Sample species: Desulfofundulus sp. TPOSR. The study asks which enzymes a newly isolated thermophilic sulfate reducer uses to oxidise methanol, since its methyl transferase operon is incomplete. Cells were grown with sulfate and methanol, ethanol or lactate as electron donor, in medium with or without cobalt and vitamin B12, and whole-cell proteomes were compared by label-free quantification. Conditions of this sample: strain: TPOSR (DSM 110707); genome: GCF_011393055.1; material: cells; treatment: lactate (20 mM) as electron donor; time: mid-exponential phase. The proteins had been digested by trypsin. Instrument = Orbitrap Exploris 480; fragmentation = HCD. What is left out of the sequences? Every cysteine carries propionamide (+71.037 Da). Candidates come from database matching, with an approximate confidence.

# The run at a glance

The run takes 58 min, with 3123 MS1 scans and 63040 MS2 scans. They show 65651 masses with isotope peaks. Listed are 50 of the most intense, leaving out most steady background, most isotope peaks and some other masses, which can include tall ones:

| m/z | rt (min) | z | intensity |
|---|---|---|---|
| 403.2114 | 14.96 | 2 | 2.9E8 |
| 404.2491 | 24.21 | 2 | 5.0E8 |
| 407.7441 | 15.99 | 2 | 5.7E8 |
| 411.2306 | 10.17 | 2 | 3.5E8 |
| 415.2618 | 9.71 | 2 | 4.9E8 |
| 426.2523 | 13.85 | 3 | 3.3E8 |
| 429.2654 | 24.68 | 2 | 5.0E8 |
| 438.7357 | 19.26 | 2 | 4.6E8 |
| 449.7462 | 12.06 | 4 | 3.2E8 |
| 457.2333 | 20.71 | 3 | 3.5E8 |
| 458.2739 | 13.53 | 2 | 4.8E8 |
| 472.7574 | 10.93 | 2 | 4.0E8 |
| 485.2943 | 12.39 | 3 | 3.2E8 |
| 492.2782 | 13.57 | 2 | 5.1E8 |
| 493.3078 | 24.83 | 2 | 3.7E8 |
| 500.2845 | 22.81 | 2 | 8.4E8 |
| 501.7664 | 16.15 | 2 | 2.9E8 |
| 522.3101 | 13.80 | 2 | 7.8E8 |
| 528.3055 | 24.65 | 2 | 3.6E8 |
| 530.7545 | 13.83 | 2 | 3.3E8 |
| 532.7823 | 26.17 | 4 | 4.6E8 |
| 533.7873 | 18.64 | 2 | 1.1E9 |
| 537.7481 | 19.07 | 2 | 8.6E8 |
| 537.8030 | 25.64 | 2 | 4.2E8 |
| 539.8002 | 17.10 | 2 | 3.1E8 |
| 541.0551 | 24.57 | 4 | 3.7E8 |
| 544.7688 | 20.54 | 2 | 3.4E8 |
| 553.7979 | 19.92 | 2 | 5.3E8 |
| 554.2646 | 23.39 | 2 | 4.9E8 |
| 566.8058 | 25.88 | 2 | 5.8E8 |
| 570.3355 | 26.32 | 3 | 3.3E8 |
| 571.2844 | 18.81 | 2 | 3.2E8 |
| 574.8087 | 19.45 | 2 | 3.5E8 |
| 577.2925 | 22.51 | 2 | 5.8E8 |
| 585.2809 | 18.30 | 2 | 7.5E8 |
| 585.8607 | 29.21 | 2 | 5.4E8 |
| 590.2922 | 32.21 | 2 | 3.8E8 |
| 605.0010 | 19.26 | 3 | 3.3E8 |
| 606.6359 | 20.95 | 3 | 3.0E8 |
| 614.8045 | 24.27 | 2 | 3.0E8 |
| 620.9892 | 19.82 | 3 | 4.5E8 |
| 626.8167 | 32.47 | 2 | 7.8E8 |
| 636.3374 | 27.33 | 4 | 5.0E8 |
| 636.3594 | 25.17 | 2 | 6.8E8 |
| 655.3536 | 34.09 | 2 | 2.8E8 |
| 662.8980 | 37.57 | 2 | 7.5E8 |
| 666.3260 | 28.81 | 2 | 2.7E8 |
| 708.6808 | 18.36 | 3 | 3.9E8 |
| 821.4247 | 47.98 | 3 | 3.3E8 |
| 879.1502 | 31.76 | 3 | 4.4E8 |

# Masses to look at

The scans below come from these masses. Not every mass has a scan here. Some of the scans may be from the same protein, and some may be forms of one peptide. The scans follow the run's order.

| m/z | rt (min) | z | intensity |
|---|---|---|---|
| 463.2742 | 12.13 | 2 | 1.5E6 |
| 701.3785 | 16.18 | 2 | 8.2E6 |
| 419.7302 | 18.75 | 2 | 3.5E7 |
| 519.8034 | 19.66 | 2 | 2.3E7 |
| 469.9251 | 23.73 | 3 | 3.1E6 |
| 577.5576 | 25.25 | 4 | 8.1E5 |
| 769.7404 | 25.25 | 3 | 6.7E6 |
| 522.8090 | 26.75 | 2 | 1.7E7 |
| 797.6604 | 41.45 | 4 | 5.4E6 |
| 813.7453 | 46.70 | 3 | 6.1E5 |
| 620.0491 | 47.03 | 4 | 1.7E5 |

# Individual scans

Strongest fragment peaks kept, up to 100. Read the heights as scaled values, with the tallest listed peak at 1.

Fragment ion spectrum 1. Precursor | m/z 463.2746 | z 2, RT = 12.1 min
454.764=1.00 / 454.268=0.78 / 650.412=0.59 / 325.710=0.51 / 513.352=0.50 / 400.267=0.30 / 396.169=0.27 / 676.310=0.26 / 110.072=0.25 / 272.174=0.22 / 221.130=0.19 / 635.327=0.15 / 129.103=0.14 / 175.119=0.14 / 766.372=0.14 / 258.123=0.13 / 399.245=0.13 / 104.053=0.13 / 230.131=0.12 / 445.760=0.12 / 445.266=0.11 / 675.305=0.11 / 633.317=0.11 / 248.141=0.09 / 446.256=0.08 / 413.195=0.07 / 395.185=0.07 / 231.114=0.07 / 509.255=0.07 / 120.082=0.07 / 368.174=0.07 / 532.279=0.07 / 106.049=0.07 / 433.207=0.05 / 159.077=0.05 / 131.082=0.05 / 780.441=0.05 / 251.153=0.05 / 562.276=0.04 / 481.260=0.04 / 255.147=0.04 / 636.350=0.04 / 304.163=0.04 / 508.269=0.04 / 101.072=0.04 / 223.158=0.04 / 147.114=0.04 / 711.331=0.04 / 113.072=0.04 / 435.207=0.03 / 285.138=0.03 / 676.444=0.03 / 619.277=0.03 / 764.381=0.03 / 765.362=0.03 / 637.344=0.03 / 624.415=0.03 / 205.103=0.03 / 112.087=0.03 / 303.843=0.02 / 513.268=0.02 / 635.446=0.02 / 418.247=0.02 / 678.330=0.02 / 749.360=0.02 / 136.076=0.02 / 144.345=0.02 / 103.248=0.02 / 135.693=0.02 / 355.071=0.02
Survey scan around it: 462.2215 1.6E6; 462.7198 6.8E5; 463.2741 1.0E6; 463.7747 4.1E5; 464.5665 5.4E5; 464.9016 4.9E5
Assignments:
mz,ion
175.119,y1+ +R
272.174,y2+ +P
400.267,y3+ +K
513.352,y4+ +L
650.412,y5+ +H
325.710,y5++
399.245,y6++ +F
413.195,b3+ +QFH
255.147,y2-NH3+
258.123,b2-H2O+
395.185,b3-H2O+
396.169,b3-NH3+
508.269,b4-H2O+
509.255,b4-NH3+
637.344,b5-NH3+
101.072,a1+
248.141,a2+
454.268,prec-H2O++
454.764,prec-NH3++
223.158,int. HL-CO
251.153,int. HL
285.138,int. FH
110.072,imm(H)
112.087,imm(R-NH3)
120.082,imm(F)
Best match: QFHLKPR
Certainty: very high

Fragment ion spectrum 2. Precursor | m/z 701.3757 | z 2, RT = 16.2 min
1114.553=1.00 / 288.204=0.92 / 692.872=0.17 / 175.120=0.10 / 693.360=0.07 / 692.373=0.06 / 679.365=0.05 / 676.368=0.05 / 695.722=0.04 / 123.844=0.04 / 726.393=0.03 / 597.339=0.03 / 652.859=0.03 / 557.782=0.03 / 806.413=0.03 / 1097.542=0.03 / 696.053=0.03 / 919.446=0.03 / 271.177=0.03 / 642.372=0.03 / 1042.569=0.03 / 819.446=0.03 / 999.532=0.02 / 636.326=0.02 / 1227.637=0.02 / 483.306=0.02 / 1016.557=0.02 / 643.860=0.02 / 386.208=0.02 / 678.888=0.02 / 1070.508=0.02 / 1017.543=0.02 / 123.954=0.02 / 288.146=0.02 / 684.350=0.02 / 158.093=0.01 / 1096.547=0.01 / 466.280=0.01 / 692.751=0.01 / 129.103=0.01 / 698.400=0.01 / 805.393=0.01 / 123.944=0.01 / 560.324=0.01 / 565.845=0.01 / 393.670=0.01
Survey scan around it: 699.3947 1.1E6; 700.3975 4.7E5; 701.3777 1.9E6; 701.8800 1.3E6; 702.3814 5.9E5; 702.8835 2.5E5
Assignments:
mz,ion
175.120,y1+ +R
288.204,y2+ +L
676.368,y6+
919.446,y8+ +NE
483.306,b5+
597.339,b6+ +N
726.393,b7+ +E
999.532,b10+ +TTA
1114.553,b11+ +D
557.782,b11++
1227.637,b12+ +L
158.093,y1-NH3+
271.177,y2-NH3+
386.208,y3-NH3+
636.326,y12-NH3++
466.280,b5-NH3+
1096.547,b11-H2O+
1097.542,b11-NH3+
698.400,a7+
692.373,prec-H2O++
692.872,prec-NH3++
Best match: LGVGRNETTADLR
Certainty: high

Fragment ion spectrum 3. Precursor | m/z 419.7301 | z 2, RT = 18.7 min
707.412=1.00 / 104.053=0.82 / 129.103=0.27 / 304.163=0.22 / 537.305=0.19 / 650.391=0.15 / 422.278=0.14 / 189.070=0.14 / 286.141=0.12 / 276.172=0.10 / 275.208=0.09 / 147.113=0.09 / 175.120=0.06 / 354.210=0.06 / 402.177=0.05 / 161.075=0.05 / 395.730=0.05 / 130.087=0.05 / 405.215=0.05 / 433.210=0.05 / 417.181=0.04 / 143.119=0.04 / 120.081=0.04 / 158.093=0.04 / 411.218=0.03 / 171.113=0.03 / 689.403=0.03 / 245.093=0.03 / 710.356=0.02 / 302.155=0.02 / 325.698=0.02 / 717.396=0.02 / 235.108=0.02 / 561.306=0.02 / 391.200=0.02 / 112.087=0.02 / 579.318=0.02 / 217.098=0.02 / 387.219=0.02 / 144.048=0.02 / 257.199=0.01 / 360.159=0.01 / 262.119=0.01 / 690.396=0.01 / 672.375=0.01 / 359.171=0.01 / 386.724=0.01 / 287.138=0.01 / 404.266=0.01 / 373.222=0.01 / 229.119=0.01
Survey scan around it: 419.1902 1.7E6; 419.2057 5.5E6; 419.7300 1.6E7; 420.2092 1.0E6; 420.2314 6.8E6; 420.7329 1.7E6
Assignments:
mz,ion
147.113,y1+ +K
275.208,y2+ +K
422.278,y3+ +F
537.305,y4+ +D
650.391,y5+ +L
325.698,y5++
707.412,y6+ +G
354.210,y6++
189.070,b2+ +MG
302.155,b3+ +L
417.181,b4+ +D
129.103,y1-H2O+
130.087,y1-NH3+
257.199,y2-H2O+
404.266,y3-H2O+
689.403,y6-H2O+
161.075,a2+
411.218,prec-NH3++
143.119,int. GL-CO
171.113,int. GL
229.119,int. LD
276.172,int. FK
286.141,int. GLD
391.200,int. DFK
433.210,int. GLDF
104.053,imm(M)
120.081,imm(F)
Best match: MGLDFKK
Certainty: very high

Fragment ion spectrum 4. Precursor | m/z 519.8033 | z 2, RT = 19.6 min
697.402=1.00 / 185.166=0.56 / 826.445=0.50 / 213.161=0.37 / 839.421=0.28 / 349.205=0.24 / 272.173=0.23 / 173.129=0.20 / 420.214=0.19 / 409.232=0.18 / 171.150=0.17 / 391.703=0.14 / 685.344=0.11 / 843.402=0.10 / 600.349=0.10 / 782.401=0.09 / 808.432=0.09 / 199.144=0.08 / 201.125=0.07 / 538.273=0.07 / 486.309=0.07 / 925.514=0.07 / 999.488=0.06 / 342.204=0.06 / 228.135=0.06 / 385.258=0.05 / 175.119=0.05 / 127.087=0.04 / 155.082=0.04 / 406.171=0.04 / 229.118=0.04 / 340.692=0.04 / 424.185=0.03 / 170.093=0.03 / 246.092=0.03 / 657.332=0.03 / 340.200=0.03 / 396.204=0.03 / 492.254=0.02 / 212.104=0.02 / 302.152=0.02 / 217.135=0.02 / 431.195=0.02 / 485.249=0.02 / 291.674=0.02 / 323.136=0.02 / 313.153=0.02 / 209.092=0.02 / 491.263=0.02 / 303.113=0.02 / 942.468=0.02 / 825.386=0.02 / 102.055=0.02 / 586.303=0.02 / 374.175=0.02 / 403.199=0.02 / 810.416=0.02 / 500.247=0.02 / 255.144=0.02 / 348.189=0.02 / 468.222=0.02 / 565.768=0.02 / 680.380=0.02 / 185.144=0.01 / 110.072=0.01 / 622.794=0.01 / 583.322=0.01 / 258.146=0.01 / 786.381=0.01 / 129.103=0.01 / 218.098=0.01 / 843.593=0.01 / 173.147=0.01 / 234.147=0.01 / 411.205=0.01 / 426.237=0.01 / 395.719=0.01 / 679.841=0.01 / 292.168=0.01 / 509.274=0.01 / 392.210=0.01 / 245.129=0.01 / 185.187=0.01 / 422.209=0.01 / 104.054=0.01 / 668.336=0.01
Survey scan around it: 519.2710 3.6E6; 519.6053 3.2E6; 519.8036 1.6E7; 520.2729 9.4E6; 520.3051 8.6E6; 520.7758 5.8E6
Assignments:
mz,ion
175.119,y1+ +R
272.173,y2+ +P
385.258,y3+ +I
486.309,y4+ +T
600.349,y5+ +N
697.402,y6+ +P
349.205,y6++
826.445,y7+ +E
925.514,y8+ +V
213.161,b2+ +LV
342.204,b3+ +E
255.144,y2-NH3+
583.322,y5-NH3+
291.674,y5-H2O++
292.168,y5-NH3++
680.380,y6-NH3+
340.200,y6-H2O++
340.692,y6-NH3++
808.432,y7-H2O+
185.166,a2+
201.125,int. VE-CO
212.104,int. PN
229.118,int. VE
313.153,int. PNT
426.237,int. PNTI
102.055,imm(E)
Best match: LVEPNTIPR
Certainty: very high
Likely co-fragmented peptide: VVINMGVGEATHNSK, 3+, precursor 519.27. Ions: b2+ 199.144, y2+ 234.147, y3+ 348.189, y4+ 485.249, y6+ 657.332, y7+ 786.381, y8+ 843.402, y9+ 942.468, y10+ 999.488

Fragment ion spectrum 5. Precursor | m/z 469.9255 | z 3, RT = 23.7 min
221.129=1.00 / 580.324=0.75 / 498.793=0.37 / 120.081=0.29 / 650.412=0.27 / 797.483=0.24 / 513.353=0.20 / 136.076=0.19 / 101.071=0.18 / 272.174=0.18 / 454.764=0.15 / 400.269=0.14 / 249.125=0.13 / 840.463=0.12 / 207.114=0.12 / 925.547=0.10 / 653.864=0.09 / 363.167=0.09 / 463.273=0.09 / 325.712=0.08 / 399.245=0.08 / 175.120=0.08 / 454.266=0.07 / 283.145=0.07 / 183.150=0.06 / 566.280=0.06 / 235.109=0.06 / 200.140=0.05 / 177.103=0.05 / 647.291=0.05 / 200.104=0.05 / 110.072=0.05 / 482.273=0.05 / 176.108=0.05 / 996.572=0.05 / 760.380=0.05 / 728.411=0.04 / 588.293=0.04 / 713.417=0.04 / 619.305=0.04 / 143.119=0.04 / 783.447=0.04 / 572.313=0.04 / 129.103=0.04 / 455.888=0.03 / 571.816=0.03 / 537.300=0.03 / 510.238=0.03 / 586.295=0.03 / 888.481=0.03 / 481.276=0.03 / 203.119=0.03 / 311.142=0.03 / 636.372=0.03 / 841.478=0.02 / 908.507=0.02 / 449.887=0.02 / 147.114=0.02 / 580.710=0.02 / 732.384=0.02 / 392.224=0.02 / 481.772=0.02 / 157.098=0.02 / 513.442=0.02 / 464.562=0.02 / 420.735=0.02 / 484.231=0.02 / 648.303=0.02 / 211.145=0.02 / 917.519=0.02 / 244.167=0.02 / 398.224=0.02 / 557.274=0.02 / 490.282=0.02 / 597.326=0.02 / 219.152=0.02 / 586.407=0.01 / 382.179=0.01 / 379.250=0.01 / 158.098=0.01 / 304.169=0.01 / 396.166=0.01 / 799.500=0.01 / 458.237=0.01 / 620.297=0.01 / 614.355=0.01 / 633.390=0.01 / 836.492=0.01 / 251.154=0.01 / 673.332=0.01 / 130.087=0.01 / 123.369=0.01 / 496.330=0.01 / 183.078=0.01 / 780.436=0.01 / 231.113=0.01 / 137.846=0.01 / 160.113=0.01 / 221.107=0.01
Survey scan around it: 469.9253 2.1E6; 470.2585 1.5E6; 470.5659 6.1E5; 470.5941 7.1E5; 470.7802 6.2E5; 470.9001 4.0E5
Against scan 1, this peptide measures about 482.22 Da heavier. The peaks in common include scan 1's y1+, y2+, y3+, y4+, y5+, y5++ and y6++.
Assignments:
mz,ion
175.120,y1+ +R
272.174,y2+ +P
400.269,y3+ +K
513.353,y4+ +L
650.412,y5+ +H
325.712,y5++
797.483,y6+ +F
399.245,y6++
925.547,y7+ +Q
463.273,y7++
996.572,y8+ +A
498.793,y8++
580.324,y9++ +Y
653.864,y10++ +F
249.125,b2+ +TF
496.330,y4-NH3+
633.390,y5-NH3+
908.507,y7-NH3+
454.764,y7-NH3++
490.282,y8-NH3++
571.816,y9-NH3++
231.113,b2-H2O+
221.129,a2+
200.104,int. AQ
207.114,int. YA-CO
235.109,int. YA
251.154,int. HL
283.145,int. FY-CO
311.142,int. FY
363.167,int. YAQ
379.250,int. HLK
382.179,int. FYA
398.224,int. FHL
484.231,int. AQFH
510.238,int. FYAQ
101.071,imm(Q)
110.072,imm(H)
120.081,imm(F)
136.076,imm(Y)
572.313,y9-NH3++ isotope
Best match: TFYAQFHLKPR
Certainty: very high

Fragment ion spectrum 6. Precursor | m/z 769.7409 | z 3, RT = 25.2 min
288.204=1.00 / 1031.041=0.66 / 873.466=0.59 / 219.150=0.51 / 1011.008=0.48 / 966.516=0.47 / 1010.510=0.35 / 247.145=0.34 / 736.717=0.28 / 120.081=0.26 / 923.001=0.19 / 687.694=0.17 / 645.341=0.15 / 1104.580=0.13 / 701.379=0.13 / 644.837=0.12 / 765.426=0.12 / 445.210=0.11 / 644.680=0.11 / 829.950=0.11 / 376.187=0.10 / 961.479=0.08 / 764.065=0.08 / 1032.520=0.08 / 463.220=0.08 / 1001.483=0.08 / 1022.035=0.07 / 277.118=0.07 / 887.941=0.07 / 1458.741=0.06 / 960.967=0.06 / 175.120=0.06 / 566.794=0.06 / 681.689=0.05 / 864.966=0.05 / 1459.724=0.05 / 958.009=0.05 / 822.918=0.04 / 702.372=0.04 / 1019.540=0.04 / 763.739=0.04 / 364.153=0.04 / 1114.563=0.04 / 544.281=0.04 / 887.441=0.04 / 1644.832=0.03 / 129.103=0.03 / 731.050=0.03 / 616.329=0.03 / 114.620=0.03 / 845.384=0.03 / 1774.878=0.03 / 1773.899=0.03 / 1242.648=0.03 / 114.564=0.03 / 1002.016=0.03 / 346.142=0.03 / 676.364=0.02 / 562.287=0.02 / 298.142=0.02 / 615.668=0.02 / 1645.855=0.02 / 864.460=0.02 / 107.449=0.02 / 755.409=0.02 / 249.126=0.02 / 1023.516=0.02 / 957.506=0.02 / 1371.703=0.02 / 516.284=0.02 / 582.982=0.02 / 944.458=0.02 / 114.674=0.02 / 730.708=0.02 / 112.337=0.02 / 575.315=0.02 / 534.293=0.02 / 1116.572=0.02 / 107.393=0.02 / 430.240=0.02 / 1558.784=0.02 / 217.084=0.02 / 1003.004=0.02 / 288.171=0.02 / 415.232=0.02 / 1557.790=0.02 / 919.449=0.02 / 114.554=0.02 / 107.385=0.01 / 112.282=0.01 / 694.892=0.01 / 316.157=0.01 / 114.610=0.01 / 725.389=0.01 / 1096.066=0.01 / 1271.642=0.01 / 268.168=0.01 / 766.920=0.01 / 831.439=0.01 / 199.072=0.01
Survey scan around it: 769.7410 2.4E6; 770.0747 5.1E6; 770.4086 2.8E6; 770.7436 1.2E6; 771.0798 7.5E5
Relative to scan 2, the neutral mass is about 905.46 Da heavier. Recurring here: scan 2's y1+, y2+, y6+ and y8+. Shifted by that mass, divided by the ion's charge: scan 2's b11++ to 1010.510 (b19++ here).
Assignments:
mz,ion
175.120,y1+ +R
288.204,y2+ +L
575.315,y5+ +TAD
676.364,y6+ +T
919.449,y8+ +NE
566.794,y10++ +GR
616.329,y11++ +V
644.837,y12++ +G
701.379,y13++ +L
765.426,y14++ +K
829.950,y15++ +E
873.466,y16++ +S
923.001,y17++ +V
966.516,y18++ +S
644.680,y18+++
1031.041,y19++ +E
687.694,y19+++
1104.580,y20++ +F
736.717,y20+++
247.145,b2+ +VF
376.187,b3+ +E
463.220,b4+ +S
562.287,b5+ +V
1019.540,b9+
694.892,b13++
1010.510,b19++
1114.563,y10-H2O+
1271.642,y12-NH3+
864.460,y16-H2O++
957.506,y18-H2O++
958.009,y18-NH3++
1022.035,y19-H2O++
1096.066,y20-NH3++
445.210,b4-H2O+
544.281,b5-H2O+
219.150,a2+
534.293,a5+
763.739,prec-H2O+++
764.065,prec-NH3+++
199.072,int. ES-H2O
217.084,int. ES
249.126,int. FE-CO
277.118,int. FE
346.142,int. FES-H2O
364.153,int. FES
120.081,imm(F)
645.341,y12++ isotope
1011.008,b19++ isotope
Best match: VFESVSEKLGVGRNETTADLR
Certainty: very high

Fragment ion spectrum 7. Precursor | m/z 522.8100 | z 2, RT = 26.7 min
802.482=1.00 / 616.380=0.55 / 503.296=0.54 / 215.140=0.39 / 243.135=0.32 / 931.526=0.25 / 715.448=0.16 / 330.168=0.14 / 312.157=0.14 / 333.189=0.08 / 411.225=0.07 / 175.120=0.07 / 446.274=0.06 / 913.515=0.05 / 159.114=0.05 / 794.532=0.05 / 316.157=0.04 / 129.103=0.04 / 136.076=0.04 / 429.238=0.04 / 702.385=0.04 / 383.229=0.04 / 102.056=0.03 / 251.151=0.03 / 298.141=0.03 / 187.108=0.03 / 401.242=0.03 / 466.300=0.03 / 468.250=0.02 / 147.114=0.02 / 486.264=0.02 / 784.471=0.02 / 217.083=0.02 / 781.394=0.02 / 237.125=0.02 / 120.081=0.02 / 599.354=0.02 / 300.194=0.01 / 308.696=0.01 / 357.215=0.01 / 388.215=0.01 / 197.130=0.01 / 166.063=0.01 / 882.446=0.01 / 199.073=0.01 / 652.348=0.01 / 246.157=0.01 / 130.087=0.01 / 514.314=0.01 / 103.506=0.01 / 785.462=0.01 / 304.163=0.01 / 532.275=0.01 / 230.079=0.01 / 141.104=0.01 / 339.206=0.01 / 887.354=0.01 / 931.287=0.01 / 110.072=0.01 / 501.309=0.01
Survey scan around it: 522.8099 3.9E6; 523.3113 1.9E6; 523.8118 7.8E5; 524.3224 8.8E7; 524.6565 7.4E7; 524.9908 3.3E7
Assignments:
mz,ion
175.120,y1+ +R
246.157,y2+ +A
333.189,y3+ +S
446.274,y4+ +I
503.296,y5+ +G
616.380,y6+ +L
308.696,y6++
715.448,y7+ +V
802.482,y8+ +S
931.526,y9+ +E
243.135,b2+ +IE
330.168,b3+ +S
429.238,b4+ +V
486.264,y5-NH3+
599.354,y6-NH3+
784.471,y8-H2O+
785.462,y8-NH3+
913.515,y9-H2O+
312.157,b3-H2O+
411.225,b4-H2O+
215.140,a2+
401.242,a4+
159.114,int. SV-CO
187.108,int. SV
199.073,int. ES-H2O
217.083,int. ES
300.194,int. SVL
357.215,int. SVLG
102.056,imm(E)
Best match: IESVLGISAR
Certainty: very high

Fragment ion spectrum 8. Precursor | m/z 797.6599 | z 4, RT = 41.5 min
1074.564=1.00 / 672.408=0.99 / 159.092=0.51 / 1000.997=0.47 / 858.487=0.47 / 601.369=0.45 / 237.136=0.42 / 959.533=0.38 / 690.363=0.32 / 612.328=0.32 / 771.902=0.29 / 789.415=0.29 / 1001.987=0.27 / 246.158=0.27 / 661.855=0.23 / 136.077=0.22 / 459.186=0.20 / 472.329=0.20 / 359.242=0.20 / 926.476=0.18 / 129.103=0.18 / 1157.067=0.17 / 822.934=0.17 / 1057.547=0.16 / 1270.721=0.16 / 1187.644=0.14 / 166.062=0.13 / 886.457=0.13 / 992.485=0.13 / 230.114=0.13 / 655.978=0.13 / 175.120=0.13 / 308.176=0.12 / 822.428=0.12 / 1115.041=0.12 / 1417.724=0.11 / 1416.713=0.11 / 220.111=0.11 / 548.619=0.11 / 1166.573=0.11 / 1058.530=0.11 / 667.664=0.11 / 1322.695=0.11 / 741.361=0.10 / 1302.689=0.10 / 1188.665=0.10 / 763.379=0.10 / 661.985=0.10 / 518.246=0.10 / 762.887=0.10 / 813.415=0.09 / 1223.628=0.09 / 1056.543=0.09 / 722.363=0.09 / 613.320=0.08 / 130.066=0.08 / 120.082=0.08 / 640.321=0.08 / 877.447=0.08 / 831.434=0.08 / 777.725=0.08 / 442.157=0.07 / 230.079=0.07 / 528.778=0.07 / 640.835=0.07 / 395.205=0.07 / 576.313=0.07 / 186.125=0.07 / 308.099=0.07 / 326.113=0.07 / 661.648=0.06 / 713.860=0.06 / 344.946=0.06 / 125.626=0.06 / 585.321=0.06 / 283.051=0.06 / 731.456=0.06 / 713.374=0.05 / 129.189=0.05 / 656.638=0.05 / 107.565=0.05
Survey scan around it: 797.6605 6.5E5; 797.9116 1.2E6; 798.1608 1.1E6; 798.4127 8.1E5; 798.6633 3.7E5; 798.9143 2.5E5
Assignments:
mz,ion
175.120,y1+ +R
246.158,y2+ +A
359.242,y3+ +I
472.329,y4+ +L
601.369,y5+ +E
672.408,y6+ +A
858.487,y7+ +W
959.533,y8+ +T
1074.564,y9+ +N(+0.98)
1187.644,y10+ +I
1302.689,y11+ +D
1416.713,y12+ +N
237.136,b2+ +VH
308.176,b3+ +A
395.205,b4+ +S
640.321,b7+ +SGT
741.361,b8+ +T
926.476,b10+ +GK
1223.628,b13+ +PTV
612.328,b13++
1322.695,b14+ +V
661.855,b14++
690.363,b15++ +G
771.902,b16++ +Y
822.428,b17++ +T
548.619,b17+++
886.457,b18++ +Q
1000.997,b20++ +ND
667.664,b20+++
1057.547,b21++ +I
1115.041,b22++ +N(+0.98)
1056.543,y9-H2O+
528.778,y9-H2O++
585.321,y10-H2O++
762.887,b16-H2O++
763.379,b16-NH3++
813.415,b17-H2O++
877.447,b18-H2O++
992.485,b20-NH3++
1157.067,b23-NH3++
186.125,int. GK
230.079,int. ND
230.114,int. TQ
459.186,int. TQND
136.077,imm(Y)
159.092,imm(W)
822.934,b17++ isotope
1417.724,y12+ isotope
Best match: VHASSGTTGKPTVVGYTQNDIN(+0.98)TWAELIAR
Certainty: very high

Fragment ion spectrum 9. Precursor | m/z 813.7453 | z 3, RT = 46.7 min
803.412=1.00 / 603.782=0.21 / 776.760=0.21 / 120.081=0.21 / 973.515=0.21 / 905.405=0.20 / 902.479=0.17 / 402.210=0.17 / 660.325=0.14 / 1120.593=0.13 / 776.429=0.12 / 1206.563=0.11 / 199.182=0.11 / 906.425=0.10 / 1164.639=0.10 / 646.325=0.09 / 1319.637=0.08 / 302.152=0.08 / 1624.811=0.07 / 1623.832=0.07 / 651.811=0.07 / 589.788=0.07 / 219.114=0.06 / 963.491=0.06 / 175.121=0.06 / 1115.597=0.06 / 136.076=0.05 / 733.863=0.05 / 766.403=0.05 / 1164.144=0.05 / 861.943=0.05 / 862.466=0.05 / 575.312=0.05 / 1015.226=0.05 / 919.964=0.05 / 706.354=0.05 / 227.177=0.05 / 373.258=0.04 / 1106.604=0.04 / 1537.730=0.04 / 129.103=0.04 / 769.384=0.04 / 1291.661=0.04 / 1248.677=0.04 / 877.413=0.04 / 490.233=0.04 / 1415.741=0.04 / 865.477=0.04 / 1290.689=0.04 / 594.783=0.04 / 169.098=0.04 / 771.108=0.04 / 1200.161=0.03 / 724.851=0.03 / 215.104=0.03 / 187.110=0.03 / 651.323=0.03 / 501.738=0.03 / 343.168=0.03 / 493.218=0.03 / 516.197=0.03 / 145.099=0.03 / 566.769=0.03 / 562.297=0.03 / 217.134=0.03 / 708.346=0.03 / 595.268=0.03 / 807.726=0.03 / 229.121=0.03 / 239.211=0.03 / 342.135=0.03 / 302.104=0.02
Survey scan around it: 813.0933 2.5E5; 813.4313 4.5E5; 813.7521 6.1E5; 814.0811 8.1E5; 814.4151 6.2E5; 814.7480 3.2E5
Assignments:
mz,ion
175.121,y1+ +R
373.258,y3+ +VV
575.312,y5+ +SD
706.354,y6+ +M
803.412,y7+ +P
402.210,y7++
902.479,y8+ +V
973.515,y9+ +A
1120.593,y10+ +F
1290.689,y12+ +GL
905.405,b7+
501.738,b8++ +P
1206.563,b10+ +FG
603.782,b10++
1319.637,b11+ +L
660.325,b11++
733.863,b12++ +F
1537.730,b13+ +A
769.384,b13++
493.218,b8-NH3++
594.783,b10-H2O++
595.268,b10-NH3++
651.323,b11-H2O++
651.811,b11-NH3++
724.851,b12-H2O++
877.413,a7+
807.726,prec-H2O+++
187.110,int. DV-CO
215.104,int. DV
219.114,int. FA
229.121,int. DL
302.152,int. PFG
120.081,imm(F)
136.076,imm(Y)
Best match: QDLRDNYPFGLFAVPMSDVVR
Certainty: very high

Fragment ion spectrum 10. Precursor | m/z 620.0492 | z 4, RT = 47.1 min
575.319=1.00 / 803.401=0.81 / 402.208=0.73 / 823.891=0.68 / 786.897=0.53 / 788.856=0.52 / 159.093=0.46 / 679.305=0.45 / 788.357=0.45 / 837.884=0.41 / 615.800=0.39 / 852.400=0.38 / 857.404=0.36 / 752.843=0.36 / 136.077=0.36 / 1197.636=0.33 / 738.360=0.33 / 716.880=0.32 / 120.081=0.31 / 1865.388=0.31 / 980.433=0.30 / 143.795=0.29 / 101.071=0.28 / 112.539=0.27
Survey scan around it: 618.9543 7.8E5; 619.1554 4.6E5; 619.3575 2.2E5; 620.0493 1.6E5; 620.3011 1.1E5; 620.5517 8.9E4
Assignments:
mz,ion
575.319,y5+
803.401,y7+ +PM
402.208,y7++
679.305,b11++
752.843,b12++ +F
788.357,b13++ +A
837.884,b14++ +V
101.071,a1+
615.800,prec-NH3++++
120.081,imm(F)
136.077,imm(Y)
788.856,b13++ isotope
Best match: QDLRDNYPFGLFAVPMSDVVR, carrying a calcium ion in place of two protons (+37.947 Da) at an undetermined site
Certainty: low

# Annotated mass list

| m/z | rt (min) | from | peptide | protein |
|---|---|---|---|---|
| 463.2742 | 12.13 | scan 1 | QFHLKPR | NADH-quinone oxidoreductase subunit E (A0A1M6LVU2) |
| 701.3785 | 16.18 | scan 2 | LGVGRNETTADLR | NADH-quinone oxidoreductase subunit E (A0A1M6LVU2) |
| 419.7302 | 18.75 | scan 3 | MGLDFKK | Phenylacetate-coenzyme A ligase (A0A1M6KRF4) |
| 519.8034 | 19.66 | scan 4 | LVEPNTIPR | Phenylacetate-coenzyme A ligase (A0A1M6KRF4) |
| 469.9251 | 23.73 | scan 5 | TFYAQFHLKPR | NADH-quinone oxidoreductase subunit E (A0A1M6LVU2) |
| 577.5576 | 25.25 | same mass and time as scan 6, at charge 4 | VFESVSEKLGVGRNETTADLR | NADH-quinone oxidoreductase subunit E (A0A1M6LVU2) |
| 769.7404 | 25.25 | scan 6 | VFESVSEKLGVGRNETTADLR | NADH-quinone oxidoreductase subunit E (A0A1M6LVU2) |
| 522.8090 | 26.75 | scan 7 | IESVLGISAR | Phenylacetate-coenzyme A ligase (A0A1M6KRF4) |
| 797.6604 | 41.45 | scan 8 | VHASSGTTGKPTVVGYTQNDIN(+0.98)TWAELIAR | Phenylacetate-coenzyme A ligase (A0A1M6KRF4) |
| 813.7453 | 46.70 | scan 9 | QDLRDNYPFGLFAVPMSDVVR | Phenylacetate-coenzyme A ligase (A0A1M6KRF4) |
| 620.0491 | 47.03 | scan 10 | QDLRDNYPFGLFAVPMSDVVR and a calcium ion in place of two protons (+37.947 Da), position not fixed by the fragments (only a guess) | Phenylacetate-coenzyme A ligase (A0A1M6KRF4), if the peptide is right |

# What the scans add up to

- Scans 1, 2, 5 and 6: 4 peptides of NADH-quinone oxidoreductase subunit E (SAMN02745219_03255, A0A1M6LVU2, Desulfofundulus thermosubterraneus). These scans cover residues 69-79 and 100-120 of its 161 residues.
- Scans 3, 4, 7, 8 and 9: 5 peptides of Phenylacetate-coenzyme A ligase (SAMN02745219_02953, A0A1M6KRF4, Desulfofundulus thermosubterraneus). These scans cover residues 66-116, 195-201, 398-407 and 410-418 of its 432 residues. Scan 10 may belong here too.